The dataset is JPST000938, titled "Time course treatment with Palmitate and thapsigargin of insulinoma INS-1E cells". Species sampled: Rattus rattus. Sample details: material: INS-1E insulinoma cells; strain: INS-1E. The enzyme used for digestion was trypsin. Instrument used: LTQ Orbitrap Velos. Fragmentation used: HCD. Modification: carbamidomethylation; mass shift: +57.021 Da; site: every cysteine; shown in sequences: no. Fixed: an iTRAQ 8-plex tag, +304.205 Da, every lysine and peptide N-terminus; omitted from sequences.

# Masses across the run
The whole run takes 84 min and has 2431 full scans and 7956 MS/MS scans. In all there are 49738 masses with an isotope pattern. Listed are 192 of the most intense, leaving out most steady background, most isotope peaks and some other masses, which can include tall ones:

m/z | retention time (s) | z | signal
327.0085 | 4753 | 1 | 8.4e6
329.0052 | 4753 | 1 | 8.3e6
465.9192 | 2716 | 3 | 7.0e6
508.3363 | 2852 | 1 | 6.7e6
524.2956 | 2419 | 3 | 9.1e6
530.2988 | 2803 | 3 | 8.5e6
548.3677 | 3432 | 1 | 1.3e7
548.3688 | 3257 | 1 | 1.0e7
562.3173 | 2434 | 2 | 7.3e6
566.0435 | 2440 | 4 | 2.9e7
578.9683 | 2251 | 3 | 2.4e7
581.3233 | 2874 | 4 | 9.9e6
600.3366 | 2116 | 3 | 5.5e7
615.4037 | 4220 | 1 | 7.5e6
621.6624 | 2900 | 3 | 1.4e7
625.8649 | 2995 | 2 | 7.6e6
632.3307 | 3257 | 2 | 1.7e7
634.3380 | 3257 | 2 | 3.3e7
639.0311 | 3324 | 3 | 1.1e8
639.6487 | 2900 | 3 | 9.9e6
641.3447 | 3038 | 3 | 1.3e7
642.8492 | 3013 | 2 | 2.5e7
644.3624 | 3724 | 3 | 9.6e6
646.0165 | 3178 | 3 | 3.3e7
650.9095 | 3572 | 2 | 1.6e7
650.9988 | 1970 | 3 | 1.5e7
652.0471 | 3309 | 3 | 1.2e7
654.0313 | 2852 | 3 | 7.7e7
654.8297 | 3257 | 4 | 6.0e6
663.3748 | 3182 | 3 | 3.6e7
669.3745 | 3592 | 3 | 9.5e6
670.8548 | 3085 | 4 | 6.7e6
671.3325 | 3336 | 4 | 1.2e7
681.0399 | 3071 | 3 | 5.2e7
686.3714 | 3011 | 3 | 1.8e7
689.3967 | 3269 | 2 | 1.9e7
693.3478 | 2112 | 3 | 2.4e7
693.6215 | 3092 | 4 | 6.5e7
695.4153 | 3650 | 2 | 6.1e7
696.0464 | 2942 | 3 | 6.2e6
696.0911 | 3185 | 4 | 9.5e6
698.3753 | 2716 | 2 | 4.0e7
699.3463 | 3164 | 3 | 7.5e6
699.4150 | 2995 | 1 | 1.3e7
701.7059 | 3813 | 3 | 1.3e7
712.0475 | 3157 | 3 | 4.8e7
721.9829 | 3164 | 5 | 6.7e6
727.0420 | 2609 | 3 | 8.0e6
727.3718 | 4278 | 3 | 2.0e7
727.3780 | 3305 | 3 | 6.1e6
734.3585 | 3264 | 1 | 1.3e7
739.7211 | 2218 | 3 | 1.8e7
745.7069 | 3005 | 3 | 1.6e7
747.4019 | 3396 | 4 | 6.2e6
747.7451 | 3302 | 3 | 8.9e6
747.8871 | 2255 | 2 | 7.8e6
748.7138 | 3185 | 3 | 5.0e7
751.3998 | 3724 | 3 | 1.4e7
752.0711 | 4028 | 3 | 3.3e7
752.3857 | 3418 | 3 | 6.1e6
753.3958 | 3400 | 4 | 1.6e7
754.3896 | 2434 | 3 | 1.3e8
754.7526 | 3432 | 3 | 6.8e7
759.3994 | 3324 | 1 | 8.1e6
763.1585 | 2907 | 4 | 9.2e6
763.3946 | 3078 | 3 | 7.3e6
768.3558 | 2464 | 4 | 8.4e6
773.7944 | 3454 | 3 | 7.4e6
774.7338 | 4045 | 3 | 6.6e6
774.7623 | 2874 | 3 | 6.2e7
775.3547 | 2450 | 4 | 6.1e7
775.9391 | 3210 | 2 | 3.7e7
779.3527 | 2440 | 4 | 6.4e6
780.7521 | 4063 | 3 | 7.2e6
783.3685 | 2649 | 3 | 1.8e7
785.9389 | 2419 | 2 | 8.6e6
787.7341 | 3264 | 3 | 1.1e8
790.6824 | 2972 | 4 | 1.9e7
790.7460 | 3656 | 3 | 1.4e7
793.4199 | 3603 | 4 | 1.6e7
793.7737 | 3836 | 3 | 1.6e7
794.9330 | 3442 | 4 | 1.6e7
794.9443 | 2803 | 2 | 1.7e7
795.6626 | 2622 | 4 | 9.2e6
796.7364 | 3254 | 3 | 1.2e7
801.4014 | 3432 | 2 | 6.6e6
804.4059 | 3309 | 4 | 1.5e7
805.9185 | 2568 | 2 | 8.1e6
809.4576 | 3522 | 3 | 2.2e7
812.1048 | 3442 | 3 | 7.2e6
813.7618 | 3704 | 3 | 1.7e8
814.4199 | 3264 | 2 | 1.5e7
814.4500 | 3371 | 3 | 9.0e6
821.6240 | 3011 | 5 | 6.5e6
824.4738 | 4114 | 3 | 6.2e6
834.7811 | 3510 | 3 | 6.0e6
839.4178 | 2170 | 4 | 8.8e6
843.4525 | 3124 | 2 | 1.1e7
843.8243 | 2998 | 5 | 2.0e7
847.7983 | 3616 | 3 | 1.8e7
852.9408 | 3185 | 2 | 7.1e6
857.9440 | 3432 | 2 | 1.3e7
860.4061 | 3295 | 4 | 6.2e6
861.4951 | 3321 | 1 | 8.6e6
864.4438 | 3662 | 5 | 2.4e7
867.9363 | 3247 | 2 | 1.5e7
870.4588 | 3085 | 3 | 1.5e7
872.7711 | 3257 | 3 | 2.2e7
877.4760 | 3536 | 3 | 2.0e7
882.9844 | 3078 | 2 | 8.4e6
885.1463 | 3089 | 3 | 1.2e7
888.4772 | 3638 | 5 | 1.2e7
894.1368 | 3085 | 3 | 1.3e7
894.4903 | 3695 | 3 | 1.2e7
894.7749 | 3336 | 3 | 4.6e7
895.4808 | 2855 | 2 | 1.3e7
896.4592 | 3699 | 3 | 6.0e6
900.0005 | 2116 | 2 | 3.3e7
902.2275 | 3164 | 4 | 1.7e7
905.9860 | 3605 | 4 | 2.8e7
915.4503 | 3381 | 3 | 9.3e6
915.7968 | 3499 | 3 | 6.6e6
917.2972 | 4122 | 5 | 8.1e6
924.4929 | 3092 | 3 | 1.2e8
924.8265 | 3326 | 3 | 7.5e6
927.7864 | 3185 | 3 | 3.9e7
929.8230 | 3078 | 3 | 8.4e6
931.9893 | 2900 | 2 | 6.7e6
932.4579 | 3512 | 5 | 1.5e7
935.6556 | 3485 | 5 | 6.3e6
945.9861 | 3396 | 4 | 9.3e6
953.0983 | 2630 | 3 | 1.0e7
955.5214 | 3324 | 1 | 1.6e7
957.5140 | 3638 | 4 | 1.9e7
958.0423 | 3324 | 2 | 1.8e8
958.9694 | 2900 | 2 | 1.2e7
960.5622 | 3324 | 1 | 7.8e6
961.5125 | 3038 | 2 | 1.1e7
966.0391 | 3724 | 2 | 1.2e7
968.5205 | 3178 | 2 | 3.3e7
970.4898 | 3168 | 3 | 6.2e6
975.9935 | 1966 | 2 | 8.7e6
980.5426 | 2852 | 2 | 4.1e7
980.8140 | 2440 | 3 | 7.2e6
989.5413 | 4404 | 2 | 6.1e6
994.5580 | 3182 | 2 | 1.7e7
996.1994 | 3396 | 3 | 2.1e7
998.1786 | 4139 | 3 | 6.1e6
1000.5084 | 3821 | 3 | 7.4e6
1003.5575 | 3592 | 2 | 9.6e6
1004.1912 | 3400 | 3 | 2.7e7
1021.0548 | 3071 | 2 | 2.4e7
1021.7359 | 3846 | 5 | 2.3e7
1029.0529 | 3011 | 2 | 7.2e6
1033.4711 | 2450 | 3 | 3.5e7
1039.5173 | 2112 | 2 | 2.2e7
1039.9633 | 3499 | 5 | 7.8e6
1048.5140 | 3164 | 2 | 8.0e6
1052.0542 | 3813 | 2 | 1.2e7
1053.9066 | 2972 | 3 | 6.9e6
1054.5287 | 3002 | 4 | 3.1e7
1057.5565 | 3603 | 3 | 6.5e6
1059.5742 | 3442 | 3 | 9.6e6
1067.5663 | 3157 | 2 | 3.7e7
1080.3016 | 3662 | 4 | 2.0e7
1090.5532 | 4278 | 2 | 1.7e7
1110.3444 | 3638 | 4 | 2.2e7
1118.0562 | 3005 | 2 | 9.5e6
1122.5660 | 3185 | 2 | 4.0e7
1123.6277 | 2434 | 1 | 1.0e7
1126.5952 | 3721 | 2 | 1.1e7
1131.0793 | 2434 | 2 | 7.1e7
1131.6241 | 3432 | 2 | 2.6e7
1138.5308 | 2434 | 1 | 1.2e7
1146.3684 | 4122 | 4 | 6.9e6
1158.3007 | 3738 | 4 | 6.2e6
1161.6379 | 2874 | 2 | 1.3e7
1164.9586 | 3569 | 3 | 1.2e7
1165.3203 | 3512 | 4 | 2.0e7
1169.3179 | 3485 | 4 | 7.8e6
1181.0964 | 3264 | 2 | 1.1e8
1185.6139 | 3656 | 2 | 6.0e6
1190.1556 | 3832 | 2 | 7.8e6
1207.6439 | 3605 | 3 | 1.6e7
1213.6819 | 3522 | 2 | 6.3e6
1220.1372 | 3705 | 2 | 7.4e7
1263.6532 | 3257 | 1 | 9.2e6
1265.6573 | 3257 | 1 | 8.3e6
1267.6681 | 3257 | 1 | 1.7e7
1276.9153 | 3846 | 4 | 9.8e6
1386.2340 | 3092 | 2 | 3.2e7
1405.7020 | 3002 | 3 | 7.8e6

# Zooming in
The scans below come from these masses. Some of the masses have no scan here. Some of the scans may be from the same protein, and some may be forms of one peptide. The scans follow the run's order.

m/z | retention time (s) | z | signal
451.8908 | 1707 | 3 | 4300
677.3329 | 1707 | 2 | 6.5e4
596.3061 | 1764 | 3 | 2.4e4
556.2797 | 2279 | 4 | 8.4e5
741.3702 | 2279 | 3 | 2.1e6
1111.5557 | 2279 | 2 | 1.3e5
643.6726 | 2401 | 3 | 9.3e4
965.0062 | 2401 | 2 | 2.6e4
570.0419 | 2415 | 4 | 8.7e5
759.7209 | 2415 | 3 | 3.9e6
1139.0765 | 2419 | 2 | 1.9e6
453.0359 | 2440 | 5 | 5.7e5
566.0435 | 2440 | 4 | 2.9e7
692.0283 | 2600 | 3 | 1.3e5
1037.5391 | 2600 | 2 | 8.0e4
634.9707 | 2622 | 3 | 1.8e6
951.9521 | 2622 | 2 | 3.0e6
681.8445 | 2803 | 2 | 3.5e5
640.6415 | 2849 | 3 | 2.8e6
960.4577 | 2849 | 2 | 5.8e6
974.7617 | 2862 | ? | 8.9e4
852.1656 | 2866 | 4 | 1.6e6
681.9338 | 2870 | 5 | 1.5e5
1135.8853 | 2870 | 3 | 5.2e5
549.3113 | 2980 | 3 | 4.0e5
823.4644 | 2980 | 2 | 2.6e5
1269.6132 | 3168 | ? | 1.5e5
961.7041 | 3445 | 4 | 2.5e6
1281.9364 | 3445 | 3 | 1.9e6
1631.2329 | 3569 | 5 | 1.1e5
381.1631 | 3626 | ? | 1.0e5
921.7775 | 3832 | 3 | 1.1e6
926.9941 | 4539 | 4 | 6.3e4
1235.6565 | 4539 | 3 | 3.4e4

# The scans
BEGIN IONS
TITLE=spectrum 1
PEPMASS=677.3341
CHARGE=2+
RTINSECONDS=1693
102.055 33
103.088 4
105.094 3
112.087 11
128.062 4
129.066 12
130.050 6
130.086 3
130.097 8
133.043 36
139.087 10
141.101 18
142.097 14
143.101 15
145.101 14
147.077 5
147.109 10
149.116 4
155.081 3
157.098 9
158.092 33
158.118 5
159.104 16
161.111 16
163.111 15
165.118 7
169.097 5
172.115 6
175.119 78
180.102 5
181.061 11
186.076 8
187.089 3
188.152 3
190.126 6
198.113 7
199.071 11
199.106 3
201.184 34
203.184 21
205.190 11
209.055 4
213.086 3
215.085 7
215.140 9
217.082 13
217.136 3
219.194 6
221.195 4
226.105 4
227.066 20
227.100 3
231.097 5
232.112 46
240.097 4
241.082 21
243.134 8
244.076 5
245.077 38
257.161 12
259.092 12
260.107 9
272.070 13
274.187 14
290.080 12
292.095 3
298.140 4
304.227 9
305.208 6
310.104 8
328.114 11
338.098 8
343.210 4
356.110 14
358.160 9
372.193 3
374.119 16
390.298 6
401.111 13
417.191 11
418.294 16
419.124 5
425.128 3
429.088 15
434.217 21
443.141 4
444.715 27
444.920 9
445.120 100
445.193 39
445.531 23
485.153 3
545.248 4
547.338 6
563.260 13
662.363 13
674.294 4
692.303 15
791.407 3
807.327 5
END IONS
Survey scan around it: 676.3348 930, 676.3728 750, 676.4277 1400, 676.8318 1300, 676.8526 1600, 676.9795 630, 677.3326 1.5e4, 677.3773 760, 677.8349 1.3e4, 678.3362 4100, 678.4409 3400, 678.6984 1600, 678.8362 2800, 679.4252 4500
Labelled peaks:
102.06  immonium E
112.09  immonium R-NH3
133.04  immonium C(cam)
158.09  y(1)-NH3
175.12  y(1)
257.16  y(2)-NH3
274.19  y(2)
305.21  intact tag
356.11  internal-EDE-H2O
374.12  internal-EDE
390.30  a(1)
401.11  internal-EEC-H2O
417.19  y(3)-NH3
418.29  b(1)
419.12  internal-EEC
434.22  y(3)
545.25  y(4)-H2O
547.34  b(2)
563.26  y(4)
662.36  b(3)
674.29  y(5)-H2O
692.30  y(5)
791.41  b(4)
807.33  y(6)
Peptide call: IEDEECVR
Estimated confidence: 0.99
Next best: none

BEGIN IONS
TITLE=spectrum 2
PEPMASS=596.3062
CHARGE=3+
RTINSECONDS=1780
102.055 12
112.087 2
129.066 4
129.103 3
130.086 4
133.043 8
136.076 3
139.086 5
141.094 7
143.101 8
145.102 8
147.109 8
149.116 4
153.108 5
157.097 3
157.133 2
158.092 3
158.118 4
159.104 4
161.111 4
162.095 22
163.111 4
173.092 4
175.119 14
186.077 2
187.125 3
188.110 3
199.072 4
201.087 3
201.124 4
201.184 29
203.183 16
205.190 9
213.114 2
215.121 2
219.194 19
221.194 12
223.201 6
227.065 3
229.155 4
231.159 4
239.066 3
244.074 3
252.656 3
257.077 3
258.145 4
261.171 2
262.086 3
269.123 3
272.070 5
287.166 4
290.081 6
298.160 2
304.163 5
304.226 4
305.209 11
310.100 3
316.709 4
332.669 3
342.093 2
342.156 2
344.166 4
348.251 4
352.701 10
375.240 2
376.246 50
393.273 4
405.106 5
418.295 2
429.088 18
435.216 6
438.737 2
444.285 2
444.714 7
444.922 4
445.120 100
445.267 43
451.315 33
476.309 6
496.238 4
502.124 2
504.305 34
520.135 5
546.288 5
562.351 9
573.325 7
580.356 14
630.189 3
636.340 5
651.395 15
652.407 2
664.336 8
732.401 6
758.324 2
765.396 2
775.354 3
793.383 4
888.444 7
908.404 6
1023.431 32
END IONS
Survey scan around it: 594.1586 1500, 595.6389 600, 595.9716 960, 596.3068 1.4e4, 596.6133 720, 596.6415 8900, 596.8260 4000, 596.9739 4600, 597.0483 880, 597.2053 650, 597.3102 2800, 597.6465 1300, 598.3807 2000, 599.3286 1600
Labelled peaks:
102.06  immonium E
133.04  immonium C(cam)
305.21  intact tag
348.25  a(1)
376.25  b(1)
405.11  internal-CED
451.32  y(1)
476.31  a(2)
504.31  b(2)
520.14  internal-CEDD
562.35  y(2)-H2O
580.36  y(2)
636.34  a(3)
651.40  y(3)
652.41  y(3) iso1
664.34  b(3)
793.38  b(4)
908.40  b(5)
1023.43  b(6)
Peptide call: AQCEDDLAEK
Estimated confidence: 0.99
Next best: none

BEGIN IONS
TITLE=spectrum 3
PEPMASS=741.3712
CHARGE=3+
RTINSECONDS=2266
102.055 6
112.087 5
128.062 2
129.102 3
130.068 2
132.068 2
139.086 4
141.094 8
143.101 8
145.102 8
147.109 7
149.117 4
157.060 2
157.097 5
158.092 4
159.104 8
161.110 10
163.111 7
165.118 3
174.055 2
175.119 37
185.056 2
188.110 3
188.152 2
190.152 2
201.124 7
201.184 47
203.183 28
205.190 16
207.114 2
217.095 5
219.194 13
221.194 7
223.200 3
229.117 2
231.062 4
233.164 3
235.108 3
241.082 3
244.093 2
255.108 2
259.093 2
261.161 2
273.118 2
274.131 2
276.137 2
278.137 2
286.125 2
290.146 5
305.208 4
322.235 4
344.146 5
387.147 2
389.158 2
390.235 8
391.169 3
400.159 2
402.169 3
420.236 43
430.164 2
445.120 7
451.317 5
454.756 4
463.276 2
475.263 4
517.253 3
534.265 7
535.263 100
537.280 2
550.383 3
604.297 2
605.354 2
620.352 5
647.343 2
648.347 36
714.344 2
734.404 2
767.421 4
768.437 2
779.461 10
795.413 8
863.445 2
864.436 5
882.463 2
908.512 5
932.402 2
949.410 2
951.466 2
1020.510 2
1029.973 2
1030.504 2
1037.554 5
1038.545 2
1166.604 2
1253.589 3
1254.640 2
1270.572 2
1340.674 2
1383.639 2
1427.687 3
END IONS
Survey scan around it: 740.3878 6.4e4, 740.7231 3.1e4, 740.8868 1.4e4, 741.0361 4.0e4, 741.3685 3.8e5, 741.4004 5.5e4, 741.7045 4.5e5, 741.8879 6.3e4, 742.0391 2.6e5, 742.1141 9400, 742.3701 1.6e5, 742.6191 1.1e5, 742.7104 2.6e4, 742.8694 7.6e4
Labelled peaks:
102.06  immonium E
112.09  immonium R-NH3
158.09  y(1)-NH3
175.12  y(1)
201.12  internal-DI-CO
207.11  internal-FS-CO
217.10  internal-FS-H2O
229.12  internal-DI
233.16  internal-IF-CO
235.11  internal-FS
241.08  internal-EE-H2O
259.09  internal-EE
261.16  internal-IF
273.12  y(2)-NH3
290.15  y(2)
305.21  intact tag
390.24  y(4)²⁺
420.24  b(1)
454.76  y(5)²⁺
517.25  b(2)-H2O
535.26  b(2)
605.35  internal-GKD
620.35  a(3)
648.35  b(3)
714.34  y(10)²⁺
734.40  internal-EGKD
767.42  a(4)
768.44  a(4) iso1
779.46  y(4)
795.41  b(4)
864.44  b(5)-H2O
882.46  b(5)
908.51  y(5)
951.47  b(6)-H2O
1020.51  y(6)-NH3
1037.55  y(6)
1038.55  y(6) iso1
1166.60  y(7)
1340.67  y(9)
1427.69  y(10)
Peptide call: DDIFSSSEEEGKDR
Estimated confidence: 0.99
Next best: none

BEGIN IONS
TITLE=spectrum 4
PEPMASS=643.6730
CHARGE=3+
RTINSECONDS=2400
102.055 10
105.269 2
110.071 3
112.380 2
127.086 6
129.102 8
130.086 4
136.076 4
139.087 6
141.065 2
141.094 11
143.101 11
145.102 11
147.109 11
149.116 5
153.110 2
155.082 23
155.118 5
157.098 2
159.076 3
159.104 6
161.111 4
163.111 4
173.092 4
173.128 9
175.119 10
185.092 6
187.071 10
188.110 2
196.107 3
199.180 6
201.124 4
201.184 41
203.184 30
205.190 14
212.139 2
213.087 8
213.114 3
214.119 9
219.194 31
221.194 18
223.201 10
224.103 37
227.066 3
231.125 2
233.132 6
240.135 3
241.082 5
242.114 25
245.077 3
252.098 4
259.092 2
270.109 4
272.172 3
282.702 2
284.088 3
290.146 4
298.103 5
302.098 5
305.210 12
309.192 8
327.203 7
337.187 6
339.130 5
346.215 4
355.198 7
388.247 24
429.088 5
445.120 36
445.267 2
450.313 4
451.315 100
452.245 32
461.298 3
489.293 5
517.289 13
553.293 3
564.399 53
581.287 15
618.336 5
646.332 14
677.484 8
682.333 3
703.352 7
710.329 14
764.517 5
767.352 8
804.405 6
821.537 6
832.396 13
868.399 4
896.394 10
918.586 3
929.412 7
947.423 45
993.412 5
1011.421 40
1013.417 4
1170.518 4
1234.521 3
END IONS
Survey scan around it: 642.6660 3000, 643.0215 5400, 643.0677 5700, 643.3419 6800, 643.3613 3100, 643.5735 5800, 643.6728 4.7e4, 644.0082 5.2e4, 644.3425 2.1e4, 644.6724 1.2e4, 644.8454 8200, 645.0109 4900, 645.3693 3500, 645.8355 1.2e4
Labelled peaks:
102.06  immonium E
224.10  internal-PGS-H2O
242.11  internal-PGS
270.11  internal-DPG
282.70  y(2)²⁺
284.09  internal-GED-H2O
302.10  internal-GED
305.21  intact tag
355.20  internal-PGSL
451.32  y(1)
452.25  b(1)
517.29  b(2)-CH4SO
553.29  a(2)
564.40  y(2)
581.29  b(2)
646.33  b(3)-CH4SO
677.48  y(3)
682.33  a(3)
703.35  b(4)-CH4SO
710.33  b(3)
764.52  y(4)
767.35  b(4)
821.54  y(5)
832.40  b(5)-CH4SO
868.40  a(5)
896.39  b(5)
918.59  y(6)
947.42  b(6)-CH4SO
993.41  b(6)-H2O
1011.42  b(6)
1234.52  b(9)-H2O
Peptide call: M[Oxidation]EEGEDPGSLIK
Estimated confidence: 0.99
Next best: none

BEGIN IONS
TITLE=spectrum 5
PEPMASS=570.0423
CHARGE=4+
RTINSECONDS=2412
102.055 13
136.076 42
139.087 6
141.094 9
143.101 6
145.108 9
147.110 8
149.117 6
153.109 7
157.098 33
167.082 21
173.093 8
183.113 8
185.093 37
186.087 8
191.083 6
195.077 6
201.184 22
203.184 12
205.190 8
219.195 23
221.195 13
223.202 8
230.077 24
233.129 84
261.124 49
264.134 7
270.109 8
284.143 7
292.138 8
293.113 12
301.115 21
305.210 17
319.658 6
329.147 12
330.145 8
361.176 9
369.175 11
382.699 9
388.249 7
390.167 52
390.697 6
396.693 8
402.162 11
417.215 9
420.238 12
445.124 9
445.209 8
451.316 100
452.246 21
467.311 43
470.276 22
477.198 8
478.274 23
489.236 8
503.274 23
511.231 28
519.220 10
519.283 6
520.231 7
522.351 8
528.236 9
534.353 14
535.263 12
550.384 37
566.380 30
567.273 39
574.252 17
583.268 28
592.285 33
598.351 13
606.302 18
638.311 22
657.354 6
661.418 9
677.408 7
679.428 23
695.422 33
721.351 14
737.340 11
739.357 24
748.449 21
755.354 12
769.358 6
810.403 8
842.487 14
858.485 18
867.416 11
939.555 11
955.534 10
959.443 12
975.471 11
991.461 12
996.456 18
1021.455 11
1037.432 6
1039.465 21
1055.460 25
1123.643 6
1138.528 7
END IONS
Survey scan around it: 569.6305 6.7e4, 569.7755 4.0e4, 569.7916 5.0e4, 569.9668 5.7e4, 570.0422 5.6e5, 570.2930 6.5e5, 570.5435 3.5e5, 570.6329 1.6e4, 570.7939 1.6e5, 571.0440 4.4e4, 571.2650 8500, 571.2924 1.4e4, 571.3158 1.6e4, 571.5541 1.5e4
Labelled peaks:
102.06  immonium E
136.08  immonium Y
301.12  internal-AND
305.21  intact tag
329.15  internal-NDV
390.17  internal-PYE
402.16  internal-TAND
445.21  internal-PSPY
451.32  y(1)
470.28  y(5)²⁺
477.20  internal-SPYE
489.24  internal-PYEV
550.38  y(2)
574.25  internal-PSPYE
583.27  b(2)
661.42  y(3)-H2O
679.43  y(3)
737.34  b(4)-H2O
755.35  b(4)
842.49  y(4)
939.56  y(5)
1055.46  b(7)
1123.64  y(7)
Peptide call: M[Dioxidation]DATANDVPSPYEVK
Estimated confidence: 0.85
Next best: none

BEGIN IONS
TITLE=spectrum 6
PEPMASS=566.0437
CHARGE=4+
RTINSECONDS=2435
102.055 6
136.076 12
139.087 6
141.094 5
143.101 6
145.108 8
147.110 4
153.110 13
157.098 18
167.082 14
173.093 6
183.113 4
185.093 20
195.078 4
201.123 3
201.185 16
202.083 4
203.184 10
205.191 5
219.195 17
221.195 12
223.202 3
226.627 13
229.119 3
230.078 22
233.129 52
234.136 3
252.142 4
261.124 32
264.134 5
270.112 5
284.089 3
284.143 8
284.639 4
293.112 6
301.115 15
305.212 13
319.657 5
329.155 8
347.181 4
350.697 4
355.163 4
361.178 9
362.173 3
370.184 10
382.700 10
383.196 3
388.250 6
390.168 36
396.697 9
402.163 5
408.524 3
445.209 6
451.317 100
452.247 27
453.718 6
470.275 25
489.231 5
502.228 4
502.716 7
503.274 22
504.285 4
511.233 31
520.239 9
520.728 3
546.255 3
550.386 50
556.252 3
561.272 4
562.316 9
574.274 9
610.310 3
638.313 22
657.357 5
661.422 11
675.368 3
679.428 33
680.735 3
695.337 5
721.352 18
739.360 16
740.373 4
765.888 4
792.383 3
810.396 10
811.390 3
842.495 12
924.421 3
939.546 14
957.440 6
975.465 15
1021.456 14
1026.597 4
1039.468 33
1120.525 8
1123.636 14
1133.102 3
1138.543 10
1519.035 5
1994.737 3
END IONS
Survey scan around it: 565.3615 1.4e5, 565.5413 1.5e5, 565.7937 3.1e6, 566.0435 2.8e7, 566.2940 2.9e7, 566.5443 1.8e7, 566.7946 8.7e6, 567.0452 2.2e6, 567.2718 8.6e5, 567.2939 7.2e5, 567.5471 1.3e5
Compared with scan 5, the neutral mass is about 15.99 Da lighter. The peaks in common include scan 5's y(1), y(2), y(3), y(4), y(5), y(5)²⁺ and y(7). Moved by the same mass: that scan's b(4) to 739.36, b(7) to 1039.47.
Labelled peaks:
102.06  immonium E
136.08  immonium Y
157.10  internal-PS-CO
167.08  internal-PS-H2O
173.09  internal-AT
185.09  internal-PS
201.12  internal-EV-CO
202.08  internal-ND-CO
229.12  internal-EV
230.08  internal-ND
233.13  internal-PY-CO
234.14  internal-PY-CO iso1
261.12  internal-PY
293.11  internal-YE
301.12  internal-AND
305.21  intact tag
390.17  internal-PYE
402.16  internal-TAND
445.21  internal-PSPY
451.32  y(1)
452.25  b(1)
470.28  y(5)²⁺
489.23  internal-PYEV
503.27  b(2)-CH4SO
504.29  b(2)-CH4SO iso1
550.39  y(2)
562.32  y(7)²⁺
610.31  a(3)
638.31  b(3)
661.42  y(3)-H2O
675.37  b(4)-CH4SO
679.43  y(3)
721.35  b(4)-H2O
739.36  b(4)
740.37  b(4) iso1
792.38  b(5)-H2O
810.40  b(5)
811.39  b(5) iso1
842.50  y(4)
939.55  y(5)
975.47  b(7)-CH4SO
1021.46  b(7)-H2O
1039.47  b(7)
1120.53  b(8)-H2O
1123.64  y(7)
1138.54  b(8)
Peptide call: M[Oxidation]DATANDVPSPYEVK
Estimated confidence: 0.99
Next best: none

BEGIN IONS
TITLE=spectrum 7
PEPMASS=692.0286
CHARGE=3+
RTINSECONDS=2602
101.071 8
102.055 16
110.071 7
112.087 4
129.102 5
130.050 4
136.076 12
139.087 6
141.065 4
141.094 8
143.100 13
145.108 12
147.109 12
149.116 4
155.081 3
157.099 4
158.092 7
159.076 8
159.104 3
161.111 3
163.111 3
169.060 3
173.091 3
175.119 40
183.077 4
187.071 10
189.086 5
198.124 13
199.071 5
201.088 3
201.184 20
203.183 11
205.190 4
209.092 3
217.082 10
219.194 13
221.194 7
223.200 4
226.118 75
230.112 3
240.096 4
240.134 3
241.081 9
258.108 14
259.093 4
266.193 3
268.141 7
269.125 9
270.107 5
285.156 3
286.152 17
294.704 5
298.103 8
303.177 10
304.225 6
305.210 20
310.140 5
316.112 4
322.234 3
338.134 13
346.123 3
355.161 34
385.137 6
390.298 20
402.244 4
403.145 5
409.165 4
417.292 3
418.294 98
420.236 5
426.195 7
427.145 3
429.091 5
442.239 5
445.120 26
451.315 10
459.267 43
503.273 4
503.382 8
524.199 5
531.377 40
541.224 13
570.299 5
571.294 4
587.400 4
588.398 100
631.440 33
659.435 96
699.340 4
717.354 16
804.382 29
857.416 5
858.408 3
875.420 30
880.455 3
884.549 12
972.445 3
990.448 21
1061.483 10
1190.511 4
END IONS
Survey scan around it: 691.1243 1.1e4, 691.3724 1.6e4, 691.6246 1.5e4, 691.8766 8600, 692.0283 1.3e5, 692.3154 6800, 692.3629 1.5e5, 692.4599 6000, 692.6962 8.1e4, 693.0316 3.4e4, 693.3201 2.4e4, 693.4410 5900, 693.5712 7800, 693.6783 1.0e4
Labelled peaks:
101.07  immonium Q
102.06  immonium E
112.09  immonium R-NH3
129.10  internal-GV-CO
141.07  internal-AS-H2O
157.10  internal-GV
158.09  y(1)-NH3
159.08  internal-AS
173.09  internal-EA-CO
175.12  y(1)
183.08  internal-EA-H2O
187.07  internal-AD
189.09  internal-SE-CO
198.12  internal-PQ-CO
199.07  internal-SE-H2O
201.09  internal-EA
217.08  internal-SE
226.12  internal-PQ
230.11  internal-QE-CO
240.10  internal-QE-H2O
241.08  internal-EE-H2O
258.11  internal-QE
259.09  internal-EE
285.16  internal-GVQ
286.15  y(2)-NH3
298.10  internal-EAD-H2O
303.18  y(2)
305.21  intact tag
316.11  internal-EAD
346.12  internal-SEE
355.16  internal-PQE
390.30  a(1)
402.24  y(3)
403.15  internal-DASE
418.29  b(1)
426.20  internal-APQE
442.24  y(4)-NH3
459.27  y(4)
503.38  a(2)
531.38  b(2)
541.22  internal-PQEAD
570.30  y(5)-H2O
588.40  b(3)
631.44  a(4)
659.44  b(4)
699.34  y(6)-H2O
717.35  y(6)
804.38  y(7)
857.42  y(8)-H2O
858.41  y(8)-H2O iso1
875.42  y(8)
884.55  b(6)
972.45  y(9)-H2O
990.45  y(9)
1061.48  y(10)
1190.51  y(11)
Peptide call: LLGAPQEADASEEGVQR
Estimated confidence: 0.99
Next best: none

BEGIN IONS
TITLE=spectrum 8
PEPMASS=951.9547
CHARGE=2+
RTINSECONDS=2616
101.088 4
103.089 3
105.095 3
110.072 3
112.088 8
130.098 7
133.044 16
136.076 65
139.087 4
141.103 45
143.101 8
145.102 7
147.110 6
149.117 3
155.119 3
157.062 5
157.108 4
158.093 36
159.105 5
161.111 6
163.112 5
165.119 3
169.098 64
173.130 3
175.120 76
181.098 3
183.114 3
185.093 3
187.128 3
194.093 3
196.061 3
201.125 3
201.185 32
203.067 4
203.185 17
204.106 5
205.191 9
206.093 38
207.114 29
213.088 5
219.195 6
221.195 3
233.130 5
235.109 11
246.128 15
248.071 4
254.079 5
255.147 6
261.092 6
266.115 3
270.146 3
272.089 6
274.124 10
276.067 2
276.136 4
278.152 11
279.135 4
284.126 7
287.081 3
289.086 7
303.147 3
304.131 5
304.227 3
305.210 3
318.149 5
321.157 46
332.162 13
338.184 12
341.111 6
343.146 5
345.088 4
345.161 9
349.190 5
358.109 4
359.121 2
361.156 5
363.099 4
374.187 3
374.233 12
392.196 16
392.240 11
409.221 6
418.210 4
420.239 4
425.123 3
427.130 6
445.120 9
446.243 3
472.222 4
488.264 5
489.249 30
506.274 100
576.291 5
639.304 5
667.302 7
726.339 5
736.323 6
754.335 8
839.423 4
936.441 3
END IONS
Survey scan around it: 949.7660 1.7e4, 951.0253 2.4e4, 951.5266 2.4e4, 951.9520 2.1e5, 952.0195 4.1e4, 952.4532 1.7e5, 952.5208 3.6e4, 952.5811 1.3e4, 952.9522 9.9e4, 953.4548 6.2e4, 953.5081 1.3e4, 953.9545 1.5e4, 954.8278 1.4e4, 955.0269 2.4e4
Labelled peaks:
112.09  immonium R-NH3
133.04  immonium C(cam)
136.08  immonium Y
157.11  y(1)-H2O
158.09  y(1)-NH3
175.12  y(1)
284.13  internal-ADP
305.21  intact tag
321.16  y(2)-NH3
332.16  internal-PAY
338.18  y(2)
343.15  internal-CSL-H2O
345.09  internal-DCS-H2O
345.16  internal-CLA
361.16  internal-CSL
363.10  internal-DCS
392.20  y(3)-NH3
392.24  b(1)
409.22  y(3)
488.26  y(4)-H2O
506.27  y(4)
639.30  a(3)
667.30  b(3)
726.34  a(4)
736.32  b(4)-H2O
754.34  b(4)
Peptide call: SDCSLCLAADPAYR
Estimated confidence: 0.99
Next best: none

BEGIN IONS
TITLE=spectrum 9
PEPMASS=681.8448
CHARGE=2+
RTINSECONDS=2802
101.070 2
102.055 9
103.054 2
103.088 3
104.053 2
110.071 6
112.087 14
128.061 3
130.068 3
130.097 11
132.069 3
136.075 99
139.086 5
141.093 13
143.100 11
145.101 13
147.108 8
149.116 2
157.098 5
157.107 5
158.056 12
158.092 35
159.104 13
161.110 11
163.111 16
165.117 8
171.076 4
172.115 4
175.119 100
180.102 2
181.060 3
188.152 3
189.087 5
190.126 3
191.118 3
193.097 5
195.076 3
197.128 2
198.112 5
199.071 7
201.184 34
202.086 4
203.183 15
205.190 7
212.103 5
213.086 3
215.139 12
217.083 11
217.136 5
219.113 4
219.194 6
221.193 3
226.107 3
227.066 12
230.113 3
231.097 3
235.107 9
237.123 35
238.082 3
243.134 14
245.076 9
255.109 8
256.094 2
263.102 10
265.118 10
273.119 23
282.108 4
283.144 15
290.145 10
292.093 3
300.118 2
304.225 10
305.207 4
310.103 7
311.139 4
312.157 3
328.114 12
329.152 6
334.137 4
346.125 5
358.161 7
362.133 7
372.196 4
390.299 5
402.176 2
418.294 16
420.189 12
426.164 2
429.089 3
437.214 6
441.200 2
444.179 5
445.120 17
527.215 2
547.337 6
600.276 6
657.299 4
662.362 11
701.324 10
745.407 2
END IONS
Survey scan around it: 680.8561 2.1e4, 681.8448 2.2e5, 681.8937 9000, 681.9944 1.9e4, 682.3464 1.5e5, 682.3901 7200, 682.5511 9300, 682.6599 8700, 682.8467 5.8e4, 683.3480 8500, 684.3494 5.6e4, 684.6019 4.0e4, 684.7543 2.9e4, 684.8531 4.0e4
Labelled peaks:
102.06  immonium E
112.09  immonium R-NH3
136.08  immonium Y
157.11  y(1)-H2O
158.09  y(1)-NH3
175.12  y(1)
273.12  y(2)-NH3
290.15  y(2)
305.21  intact tag
328.11  internal-EDT-H2O
346.13  internal-EDT
390.30  a(1)
418.29  b(1)
420.19  y(3)-NH3
426.16  internal-YFD
437.21  y(3)
527.22  internal-DTYF
547.34  b(2)
600.28  y(4)
662.36  b(3)
701.32  y(5)
745.41  b(4)-H2O
Peptide call: LEDTYFDR
Estimated confidence: 0.99
Next best: none

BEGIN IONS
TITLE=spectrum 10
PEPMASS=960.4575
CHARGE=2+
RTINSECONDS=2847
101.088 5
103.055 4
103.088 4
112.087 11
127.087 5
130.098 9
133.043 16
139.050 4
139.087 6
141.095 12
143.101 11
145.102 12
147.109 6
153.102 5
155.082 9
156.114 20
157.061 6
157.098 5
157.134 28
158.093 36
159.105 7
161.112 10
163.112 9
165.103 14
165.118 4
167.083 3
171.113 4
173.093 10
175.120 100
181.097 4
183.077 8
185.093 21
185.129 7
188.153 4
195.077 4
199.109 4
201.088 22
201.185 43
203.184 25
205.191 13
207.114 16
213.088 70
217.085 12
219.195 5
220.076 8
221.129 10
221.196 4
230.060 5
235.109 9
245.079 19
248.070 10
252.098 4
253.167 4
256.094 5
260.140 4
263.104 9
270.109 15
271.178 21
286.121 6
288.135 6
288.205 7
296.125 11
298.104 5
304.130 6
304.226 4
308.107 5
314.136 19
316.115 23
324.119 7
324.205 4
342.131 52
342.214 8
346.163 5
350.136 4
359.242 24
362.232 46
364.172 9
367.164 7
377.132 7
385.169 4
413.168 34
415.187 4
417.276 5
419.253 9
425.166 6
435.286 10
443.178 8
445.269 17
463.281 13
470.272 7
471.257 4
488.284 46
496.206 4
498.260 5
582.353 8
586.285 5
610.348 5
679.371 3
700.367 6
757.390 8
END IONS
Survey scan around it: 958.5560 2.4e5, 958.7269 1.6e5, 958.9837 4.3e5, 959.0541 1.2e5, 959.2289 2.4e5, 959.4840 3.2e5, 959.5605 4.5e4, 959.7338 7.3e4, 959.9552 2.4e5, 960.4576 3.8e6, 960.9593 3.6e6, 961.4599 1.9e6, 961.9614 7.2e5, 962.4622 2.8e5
Labelled peaks:
112.09  immonium R-NH3
133.04  immonium C(cam)
158.09  y(1)-NH3
175.12  y(1)
271.18  y(2)-NH3
288.21  y(2)
296.13  internal-DTP-H2O
298.10  internal-DEA-H2O
314.14  internal-DTP
316.12  internal-DEA
324.12  internal-PDE-H2O
342.13  internal-PDE
342.21  y(3)-NH3
350.14  internal-SFD
359.24  y(3)
362.23  b(1)
413.17  internal-PDEA
435.29  a(2)
443.18  internal-TPDE
445.27  b(2)-H2O
463.28  b(2)
470.27  y(4)-H2O
471.26  y(4)-NH3
488.28  y(4)
582.35  a(3)
586.29  y(5)-NH3
610.35  b(3)
700.37  y(6)
Peptide call: GTFCSFDTPDEAIR
Estimated confidence: 0.99
Next best: none

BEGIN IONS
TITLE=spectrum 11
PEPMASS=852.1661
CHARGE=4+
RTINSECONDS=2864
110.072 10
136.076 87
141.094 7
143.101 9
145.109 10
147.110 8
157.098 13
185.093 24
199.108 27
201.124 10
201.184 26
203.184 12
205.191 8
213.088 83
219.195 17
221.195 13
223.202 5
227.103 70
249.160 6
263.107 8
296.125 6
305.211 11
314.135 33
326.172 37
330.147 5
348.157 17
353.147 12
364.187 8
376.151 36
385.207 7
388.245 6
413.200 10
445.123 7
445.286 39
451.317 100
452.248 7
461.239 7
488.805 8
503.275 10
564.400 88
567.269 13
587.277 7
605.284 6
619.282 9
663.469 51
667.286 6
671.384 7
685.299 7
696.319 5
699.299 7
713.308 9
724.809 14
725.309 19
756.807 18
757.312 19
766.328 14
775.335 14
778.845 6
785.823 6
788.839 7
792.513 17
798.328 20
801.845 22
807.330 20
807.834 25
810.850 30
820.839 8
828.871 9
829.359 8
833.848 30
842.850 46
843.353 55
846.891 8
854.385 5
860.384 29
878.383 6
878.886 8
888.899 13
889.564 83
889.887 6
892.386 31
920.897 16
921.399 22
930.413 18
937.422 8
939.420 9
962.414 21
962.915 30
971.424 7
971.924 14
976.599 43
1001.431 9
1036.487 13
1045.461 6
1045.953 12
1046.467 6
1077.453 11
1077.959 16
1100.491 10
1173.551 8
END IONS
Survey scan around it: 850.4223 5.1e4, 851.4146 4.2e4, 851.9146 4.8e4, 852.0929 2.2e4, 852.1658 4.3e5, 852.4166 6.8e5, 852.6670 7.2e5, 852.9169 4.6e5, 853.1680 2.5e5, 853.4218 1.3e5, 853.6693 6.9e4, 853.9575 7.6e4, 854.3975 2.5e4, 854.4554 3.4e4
Labelled peaks:
110.07  immonium H
136.08  immonium Y
157.10  internal-VG
185.09  internal-SP
199.11  internal-TP
201.12  internal-IS
213.09  internal-PD
227.10  internal-PE
296.13  internal-TPD-H2O
305.21  intact tag
314.14  internal-TPD
326.17  internal-PEV
364.19  internal-YIS
376.15  internal-PDY
388.25  y(4)-NH3²⁺
413.20  internal-SPEV
445.29  y(5)²⁺
451.32  y(1)
452.25  b(1)
461.24  internal-YISP
488.81  y(6)²⁺
503.28  b(2)-CH4SO
564.40  y(2)
567.27  b(2)
619.28  b(8)²⁺
663.47  y(3)
696.32  b(3)
699.30  b(9)²⁺
756.81  b(10)²⁺
757.31  b(10)²⁺ iso1
792.51  y(4)
798.33  b(11)-H2O²⁺
807.33  b(11)²⁺
807.83  b(11)²⁺ iso1
833.85  b(12)-H2O²⁺
842.85  b(12)²⁺
843.35  b(12)²⁺ iso1
854.39  b(5)
889.56  y(5)
892.39  b(13)²⁺
920.90  b(14)²⁺
921.40  b(14)²⁺ iso1
937.42  b(6)-CH4SO
962.41  b(15)-H2O²⁺
962.92  b(15)-H2O²⁺ iso1
971.42  b(15)²⁺
971.92  b(15)²⁺ iso1
976.60  y(6)
1001.43  b(6)
1036.49  b(7)-CH4SO
1077.45  b(17)²⁺
1077.96  b(17)²⁺ iso1
1100.49  b(7)
1173.55  b(8)-CH4SO
Peptide call: M[Oxidation]DETGM[Oxidation]VHCDTAVGTPDYISPEVLK
Estimated confidence: 0.99
Next best: none

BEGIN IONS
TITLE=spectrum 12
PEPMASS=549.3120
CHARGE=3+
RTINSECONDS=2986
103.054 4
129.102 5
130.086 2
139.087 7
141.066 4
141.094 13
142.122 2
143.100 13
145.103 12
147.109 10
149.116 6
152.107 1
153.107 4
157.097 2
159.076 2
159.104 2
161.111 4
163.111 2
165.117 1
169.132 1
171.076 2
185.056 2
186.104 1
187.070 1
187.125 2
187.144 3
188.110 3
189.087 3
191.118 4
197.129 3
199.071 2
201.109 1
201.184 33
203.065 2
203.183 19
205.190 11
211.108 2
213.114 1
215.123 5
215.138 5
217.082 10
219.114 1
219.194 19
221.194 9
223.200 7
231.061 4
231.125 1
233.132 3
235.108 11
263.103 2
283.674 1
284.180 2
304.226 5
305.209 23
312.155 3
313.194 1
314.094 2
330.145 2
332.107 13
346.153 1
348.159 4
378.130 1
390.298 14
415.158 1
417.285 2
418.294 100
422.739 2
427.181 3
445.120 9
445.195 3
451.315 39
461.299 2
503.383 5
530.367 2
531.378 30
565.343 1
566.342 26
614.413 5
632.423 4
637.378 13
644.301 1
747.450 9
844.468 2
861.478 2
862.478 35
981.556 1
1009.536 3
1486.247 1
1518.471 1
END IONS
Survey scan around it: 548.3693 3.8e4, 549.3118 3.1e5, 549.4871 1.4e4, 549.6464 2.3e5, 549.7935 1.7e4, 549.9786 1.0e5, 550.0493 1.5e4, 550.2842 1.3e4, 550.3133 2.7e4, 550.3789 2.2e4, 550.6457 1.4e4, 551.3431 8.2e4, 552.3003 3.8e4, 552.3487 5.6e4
Labelled peaks:
159.08  internal-AD-CO
187.07  internal-AD
187.14  internal-LT-CO
189.09  internal-TD-CO
191.12  internal-FA-CO
197.13  internal-LT-H2O
199.07  internal-TD-H2O
203.07  internal-DD-CO
215.14  internal-LT
217.08  internal-TD
219.11  internal-FA
231.06  internal-DD
235.11  internal-DF-CO
263.10  internal-DF
283.67  y(2)²⁺
305.21  intact tag
314.09  internal-TDD-H2O
332.11  internal-TDD
378.13  internal-DDF
390.30  a(1)
418.29  b(1)
445.20  internal-LTDD
451.32  y(1)
503.38  a(2)
531.38  b(2)
566.34  y(2)
614.41  b(3)-H2O
632.42  b(3)
637.38  y(3)
747.45  b(4)
844.47  b(5)-H2O
862.48  b(5)
981.56  a(6)
1009.54  b(6)
Peptide call: ILTDDFADK
Estimated confidence: 0.99
Next best: none

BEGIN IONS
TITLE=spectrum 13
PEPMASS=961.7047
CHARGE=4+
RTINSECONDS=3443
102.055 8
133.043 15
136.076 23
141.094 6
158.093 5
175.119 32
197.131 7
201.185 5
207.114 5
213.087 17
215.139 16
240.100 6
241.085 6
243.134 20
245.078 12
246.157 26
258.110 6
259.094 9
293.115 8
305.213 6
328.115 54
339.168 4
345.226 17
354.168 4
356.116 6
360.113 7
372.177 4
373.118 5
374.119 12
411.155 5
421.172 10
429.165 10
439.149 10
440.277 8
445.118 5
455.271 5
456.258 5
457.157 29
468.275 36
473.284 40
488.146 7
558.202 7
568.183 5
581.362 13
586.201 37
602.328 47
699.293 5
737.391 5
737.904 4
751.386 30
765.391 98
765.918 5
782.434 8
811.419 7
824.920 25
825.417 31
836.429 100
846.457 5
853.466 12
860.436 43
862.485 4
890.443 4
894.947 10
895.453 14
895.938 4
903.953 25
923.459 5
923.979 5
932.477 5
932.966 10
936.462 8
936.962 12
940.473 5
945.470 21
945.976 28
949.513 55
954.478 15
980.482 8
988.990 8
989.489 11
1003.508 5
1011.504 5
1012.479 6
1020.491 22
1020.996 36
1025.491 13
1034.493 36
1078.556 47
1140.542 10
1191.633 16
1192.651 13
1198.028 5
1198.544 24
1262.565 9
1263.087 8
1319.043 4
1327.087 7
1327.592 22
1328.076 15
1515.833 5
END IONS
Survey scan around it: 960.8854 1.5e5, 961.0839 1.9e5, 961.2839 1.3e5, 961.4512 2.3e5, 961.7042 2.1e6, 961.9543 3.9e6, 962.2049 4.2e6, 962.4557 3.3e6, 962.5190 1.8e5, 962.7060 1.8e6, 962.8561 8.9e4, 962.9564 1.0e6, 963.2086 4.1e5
Labelled peaks:
102.06  immonium E
133.04  immonium C(cam)
136.08  immonium Y
158.09  y(1)-NH3
175.12  y(1)
213.09  internal-PD
215.14  internal-EI-CO
240.10  internal-EQ-H2O
241.09  internal-EE-H2O
243.13  internal-EI
245.08  internal-DE
246.16  y(2)
258.11  internal-EQ
259.09  internal-EE
293.12  internal-YE
305.21  intact tag
328.12  internal-PDD
345.23  y(3)
354.17  internal-EEI-H2O
356.12  internal-DEE-H2O
372.18  internal-EEI
373.12  internal-CPD
374.12  internal-DEE
421.17  internal-YEQ
440.28  a(1)
455.27  y(4)-H2O
456.26  y(4)-NH3
457.16  internal-PDDE
468.28  b(1)
473.28  y(4)
488.15  internal-CPDD
581.36  b(2)
586.20  internal-PDDEE
602.33  y(5)
699.29  internal-PDDEEI
751.39  b(10)²⁺
765.39  y(6)
782.43  b(4)
824.92  b(11)²⁺
825.42  b(11)²⁺ iso1
836.43  y(7)
860.44  b(12)²⁺
894.95  b(13)-H2O²⁺
895.45  b(13)-H2O²⁺ iso1
903.95  b(13)²⁺
932.48  y(8)-NH3
945.47  b(14)-H2O²⁺
945.98  b(14)-H2O²⁺ iso1
949.51  y(8)
954.48  b(14)²⁺
1025.49  b(15)-H2O²⁺
1034.49  b(15)²⁺
1078.56  y(9)
1140.54  b(17)²⁺
1191.63  y(10)
1192.65  y(10) iso1
1262.57  b(19)²⁺
1263.09  b(19)²⁺ iso1
1327.09  b(20)²⁺
1327.59  b(20)²⁺ iso1
1328.08  b(20)²⁺ iso2
Peptide call: YLSNAYAREEFASTCPDDEEIELAYEQVAR
Estimated confidence: 0.99
Next best: none

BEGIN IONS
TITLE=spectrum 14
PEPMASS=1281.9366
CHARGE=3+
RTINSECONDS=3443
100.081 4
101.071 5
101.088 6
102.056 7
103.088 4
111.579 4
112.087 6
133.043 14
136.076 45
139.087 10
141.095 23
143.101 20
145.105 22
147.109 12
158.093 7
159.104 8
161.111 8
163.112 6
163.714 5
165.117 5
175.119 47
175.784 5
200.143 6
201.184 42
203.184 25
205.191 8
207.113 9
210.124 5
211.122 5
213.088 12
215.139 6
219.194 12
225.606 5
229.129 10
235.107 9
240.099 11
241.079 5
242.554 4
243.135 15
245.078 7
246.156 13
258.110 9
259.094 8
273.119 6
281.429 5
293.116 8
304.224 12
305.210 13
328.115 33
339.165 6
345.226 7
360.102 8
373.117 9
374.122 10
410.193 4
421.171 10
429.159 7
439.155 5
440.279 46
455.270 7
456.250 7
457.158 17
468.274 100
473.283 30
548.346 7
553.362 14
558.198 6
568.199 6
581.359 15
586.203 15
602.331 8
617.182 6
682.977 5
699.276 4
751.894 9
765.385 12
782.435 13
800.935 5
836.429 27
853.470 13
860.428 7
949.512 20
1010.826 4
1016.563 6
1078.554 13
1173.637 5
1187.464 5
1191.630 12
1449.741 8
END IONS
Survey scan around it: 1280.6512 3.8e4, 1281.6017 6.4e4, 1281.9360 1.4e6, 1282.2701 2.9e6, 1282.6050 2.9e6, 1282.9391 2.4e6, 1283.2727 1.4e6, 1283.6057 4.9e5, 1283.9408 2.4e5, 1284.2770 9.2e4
Same neutral mass as scan 13, at another charge and at about the same time. The peaks in common include that scan's y(3), y(4), y(5), y(6), y(7), y(8), y(9) and y(10).
Labelled peaks:
101.07  immonium Q
102.06  immonium E
112.09  immonium R-NH3
133.04  immonium C(cam)
136.08  immonium Y
158.09  y(1)-NH3
175.12  y(1)
207.11  internal-AY-CO
213.09  internal-PD
215.14  internal-EI-CO
229.13  y(2)-NH3
235.11  internal-AY
240.10  internal-EQ-H2O
241.08  internal-EE-H2O
243.14  internal-EI
245.08  internal-DE
246.16  y(2)
258.11  internal-EQ
259.09  internal-EE
273.12  internal-SNA
293.12  internal-YE
305.21  intact tag
328.12  internal-PDD
345.23  y(3)
360.10  internal-DDE
373.12  internal-CPD
374.12  internal-DEE
421.17  internal-YEQ
440.28  a(1)
455.27  y(4)-H2O
456.25  y(4)-NH3
457.16  internal-PDDE
468.27  b(1)
473.28  y(4)
553.36  a(2)
581.36  b(2)
586.20  internal-PDDEE
602.33  y(5)
699.28  internal-PDDEEI
765.39  y(6)
782.44  b(4)
836.43  y(7)
853.47  b(5)
860.43  b(12)²⁺
949.51  y(8)
1078.55  y(9)
1173.64  y(10)-H2O
1191.63  y(10)
1449.74  y(12)
Peptide call: YLSNAYAREEFASTCPDDEEIELAYEQVAR
Estimated confidence: 0.99
Next best: none

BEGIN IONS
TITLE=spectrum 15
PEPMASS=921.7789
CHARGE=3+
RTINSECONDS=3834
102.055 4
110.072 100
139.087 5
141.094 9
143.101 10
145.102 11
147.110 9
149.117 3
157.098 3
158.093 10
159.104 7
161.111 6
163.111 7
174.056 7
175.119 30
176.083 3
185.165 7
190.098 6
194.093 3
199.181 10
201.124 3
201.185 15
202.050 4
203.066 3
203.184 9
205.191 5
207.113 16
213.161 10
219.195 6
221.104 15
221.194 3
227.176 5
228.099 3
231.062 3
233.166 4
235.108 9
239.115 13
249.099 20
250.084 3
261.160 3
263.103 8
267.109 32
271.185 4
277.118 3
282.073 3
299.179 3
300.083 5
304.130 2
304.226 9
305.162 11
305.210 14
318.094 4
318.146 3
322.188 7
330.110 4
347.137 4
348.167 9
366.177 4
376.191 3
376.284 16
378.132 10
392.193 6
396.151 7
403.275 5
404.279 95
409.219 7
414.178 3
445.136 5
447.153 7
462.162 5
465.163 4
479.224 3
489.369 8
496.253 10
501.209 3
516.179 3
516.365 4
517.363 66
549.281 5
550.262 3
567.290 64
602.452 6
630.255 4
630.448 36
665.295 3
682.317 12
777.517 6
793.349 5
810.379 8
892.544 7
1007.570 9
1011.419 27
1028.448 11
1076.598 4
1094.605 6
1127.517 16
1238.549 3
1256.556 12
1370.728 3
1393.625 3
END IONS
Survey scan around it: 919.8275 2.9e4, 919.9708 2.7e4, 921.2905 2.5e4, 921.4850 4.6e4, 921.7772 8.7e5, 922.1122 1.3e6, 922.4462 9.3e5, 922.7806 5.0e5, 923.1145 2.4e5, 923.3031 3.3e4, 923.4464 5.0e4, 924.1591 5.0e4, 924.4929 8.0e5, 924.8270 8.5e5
Labelled peaks:
102.06  immonium E
110.07  immonium H
158.09  y(1)-NH3
175.12  y(1)
199.18  internal-LI-CO
203.07  internal-DS
207.11  internal-SF-CO
227.18  internal-LI
231.06  internal-DD
233.17  internal-IF-CO
235.11  internal-SF
239.12  internal-EH-CO
249.10  internal-EH-H2O
261.16  internal-IF
263.10  internal-FD
267.11  internal-EH
277.12  internal-FE
300.08  internal-DDS-H2O
305.16  y(2)-NH3
305.21  intact tag
318.09  internal-DDS
318.15  internal-VW[Dioxidation]
322.19  y(2)
347.14  internal-W[Dioxidation]Q
348.17  internal-HEV-H2O
366.18  internal-HEV
376.19  internal-IFD
376.28  a(1)
378.13  internal-FDD
392.19  y(3)-NH3
396.15  internal-EHE
404.28  b(1)
409.22  y(3)
414.18  internal-FEH
462.16  internal-W[Dioxidation]QD
465.16  internal-FDDS
479.22  y(4)-NH3
489.37  a(2)
496.25  y(4)
501.21  internal-SFEH
517.36  b(2)
549.28  y(5)-H2O
550.26  y(5)-NH3
567.29  y(5)
602.45  a(3)
630.45  b(3)
665.30  y(6)-NH3
682.32  y(6)
777.52  b(4)
793.35  y(7)-NH3
810.38  y(7)
892.54  b(5)
1007.57  b(6)
1011.42  y(8)-NH3
1028.45  y(8)
1076.60  b(7)-H2O
1094.61  b(7)
1127.52  y(9)
1238.55  y(10)-H2O
1256.56  y(10)
1370.73  b(9)
1393.63  y(11)
Peptide call: VLIFDDSFEHEVW[Dioxidation]QDASSFR
Estimated confidence: 0.90
Next best: none

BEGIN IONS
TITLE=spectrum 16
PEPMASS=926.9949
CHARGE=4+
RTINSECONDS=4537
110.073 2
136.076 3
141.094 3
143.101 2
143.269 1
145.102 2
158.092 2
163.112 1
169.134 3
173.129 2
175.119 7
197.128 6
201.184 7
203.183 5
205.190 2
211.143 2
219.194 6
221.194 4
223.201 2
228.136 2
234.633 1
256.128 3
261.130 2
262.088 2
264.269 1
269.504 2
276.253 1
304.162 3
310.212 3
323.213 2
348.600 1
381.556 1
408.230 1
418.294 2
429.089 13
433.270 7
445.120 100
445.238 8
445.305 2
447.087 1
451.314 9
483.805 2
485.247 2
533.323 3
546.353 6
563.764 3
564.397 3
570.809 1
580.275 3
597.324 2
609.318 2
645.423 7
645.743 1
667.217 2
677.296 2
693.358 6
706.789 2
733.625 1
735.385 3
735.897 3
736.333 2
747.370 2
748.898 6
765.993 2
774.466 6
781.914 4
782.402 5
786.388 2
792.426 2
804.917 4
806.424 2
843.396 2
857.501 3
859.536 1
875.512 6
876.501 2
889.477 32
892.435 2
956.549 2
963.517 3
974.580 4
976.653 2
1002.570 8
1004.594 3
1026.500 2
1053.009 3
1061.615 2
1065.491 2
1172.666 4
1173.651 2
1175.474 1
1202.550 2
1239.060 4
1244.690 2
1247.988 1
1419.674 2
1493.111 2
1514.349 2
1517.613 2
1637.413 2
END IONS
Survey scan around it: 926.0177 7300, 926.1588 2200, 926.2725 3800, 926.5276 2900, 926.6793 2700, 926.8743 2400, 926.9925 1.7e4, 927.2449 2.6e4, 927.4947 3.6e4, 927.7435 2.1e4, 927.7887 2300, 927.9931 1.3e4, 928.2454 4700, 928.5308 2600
Labelled peaks:
158.09  y(1)-NH3
175.12  y(1)
256.13  internal-GPT
304.16  y(2)
310.21  internal-IPV
433.27  b(1)
445.24  y(7)²⁺
546.35  b(2)
580.28  y(4)
597.32  internal-PTLDGI
645.42  b(3)
693.36  y(5)
774.47  b(4)
792.43  y(6)
857.50  b(5)-H2O
875.51  b(5)
876.50  b(5) iso1
889.48  y(7)
974.58  b(6)
1002.57  y(8)
1061.62  b(7)
1172.67  y(10)
1173.65  y(10) iso1
Peptide call: QLVETVSCGGNLLM[Oxidation]NIGPTLDGIIPVIFEER
Estimated confidence: 0.99
Next best: none

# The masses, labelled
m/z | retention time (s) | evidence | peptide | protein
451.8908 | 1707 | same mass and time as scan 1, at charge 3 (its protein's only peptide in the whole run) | IEDEECVR | Cdc73 (rests on one peptide)
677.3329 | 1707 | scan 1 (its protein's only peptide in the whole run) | IEDEECVR | Cdc73 (rests on one peptide)
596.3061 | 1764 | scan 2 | AQCEDDLAEK | Asph
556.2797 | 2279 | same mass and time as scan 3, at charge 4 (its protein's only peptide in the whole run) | DDIFSSSEEEGKDR | Emd (rests on one peptide)
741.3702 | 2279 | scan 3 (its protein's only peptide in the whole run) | DDIFSSSEEEGKDR | Emd (rests on one peptide)
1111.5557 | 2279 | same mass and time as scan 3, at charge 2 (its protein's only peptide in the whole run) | DDIFSSSEEEGKDR | Emd (rests on one peptide)
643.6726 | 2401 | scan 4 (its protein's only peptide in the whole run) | M[Oxidation]EEGEDPGSLIK | Tmem205 (rests on one peptide)
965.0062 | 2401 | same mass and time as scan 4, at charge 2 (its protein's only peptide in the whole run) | M[Oxidation]EEGEDPGSLIK | Tmem205 (rests on one peptide)
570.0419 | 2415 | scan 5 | M[Dioxidation]DATANDVPSPYEVK | Pdia3
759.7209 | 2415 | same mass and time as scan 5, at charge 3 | M[Dioxidation]DATANDVPSPYEVK | Pdia3
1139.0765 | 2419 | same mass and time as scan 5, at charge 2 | M[Dioxidation]DATANDVPSPYEVK | Pdia3
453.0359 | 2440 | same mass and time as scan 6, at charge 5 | M[Oxidation]DATANDVPSPYEVK | Pdia3
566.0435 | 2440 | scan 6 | M[Oxidation]DATANDVPSPYEVK | Pdia3
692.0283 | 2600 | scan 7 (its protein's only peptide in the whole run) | LLGAPQEADASEEGVQR | Cst3 (rests on one peptide)
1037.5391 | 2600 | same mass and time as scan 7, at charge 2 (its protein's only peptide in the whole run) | LLGAPQEADASEEGVQR | Cst3 (rests on one peptide)
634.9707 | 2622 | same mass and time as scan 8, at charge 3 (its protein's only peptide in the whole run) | SDCSLCLAADPAYR | Plxnb2 (rests on one peptide)
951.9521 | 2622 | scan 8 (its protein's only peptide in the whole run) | SDCSLCLAADPAYR | Plxnb2 (rests on one peptide)
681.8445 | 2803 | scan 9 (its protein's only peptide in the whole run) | LEDTYFDR | Hmgcs1 (rests on one peptide)
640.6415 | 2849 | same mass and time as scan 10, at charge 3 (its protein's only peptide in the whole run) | GTFCSFDTPDEAIR | Abat (rests on one peptide)
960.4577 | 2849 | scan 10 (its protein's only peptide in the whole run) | GTFCSFDTPDEAIR | Abat (rests on one peptide)
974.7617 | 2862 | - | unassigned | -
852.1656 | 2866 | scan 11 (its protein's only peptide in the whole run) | M[Oxidation]DETGM[Oxidation]VHCDTAVGTPDYISPEVLK | Rock2 (rests on one peptide)
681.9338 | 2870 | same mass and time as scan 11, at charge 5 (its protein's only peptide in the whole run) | M[Oxidation]DETGM[Oxidation]VHCDTAVGTPDYISPEVLK | Rock2 (rests on one peptide)
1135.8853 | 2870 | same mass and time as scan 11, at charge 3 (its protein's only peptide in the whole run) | M[Oxidation]DETGM[Oxidation]VHCDTAVGTPDYISPEVLK | Rock2 (rests on one peptide)
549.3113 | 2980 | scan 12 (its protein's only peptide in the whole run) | ILTDDFADK | Setdb1 (rests on one peptide)
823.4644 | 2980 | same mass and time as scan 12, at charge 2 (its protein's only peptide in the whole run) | ILTDDFADK | Setdb1 (rests on one peptide)
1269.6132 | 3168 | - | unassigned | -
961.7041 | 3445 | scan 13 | YLSNAYAREEFASTCPDDEEIELAYEQVAR | Clic1
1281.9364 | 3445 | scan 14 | YLSNAYAREEFASTCPDDEEIELAYEQVAR | Clic1
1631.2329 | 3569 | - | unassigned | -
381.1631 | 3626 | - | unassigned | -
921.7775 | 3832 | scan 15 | VLIFDDSFEHEVW[Dioxidation]QDASSFR | Asph
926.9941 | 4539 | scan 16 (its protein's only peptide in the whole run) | QLVETVSCGGNLLM[Oxidation]NIGPTLDGIIPVIFEER | Fuca2 (rests on one peptide)
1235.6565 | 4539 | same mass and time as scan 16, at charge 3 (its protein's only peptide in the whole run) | QLVETVSCGGNLLM[Oxidation]NIGPTLDGIIPVIFEER | Fuca2 (rests on one peptide)

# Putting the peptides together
- Scans 2 and 15: 2 peptides of Aspartate-beta-hydroxylase (Asph, A0ABK0M848, Rattus norvegicus). These scans cover residues 376-385 and 710-729 of its 752 residues.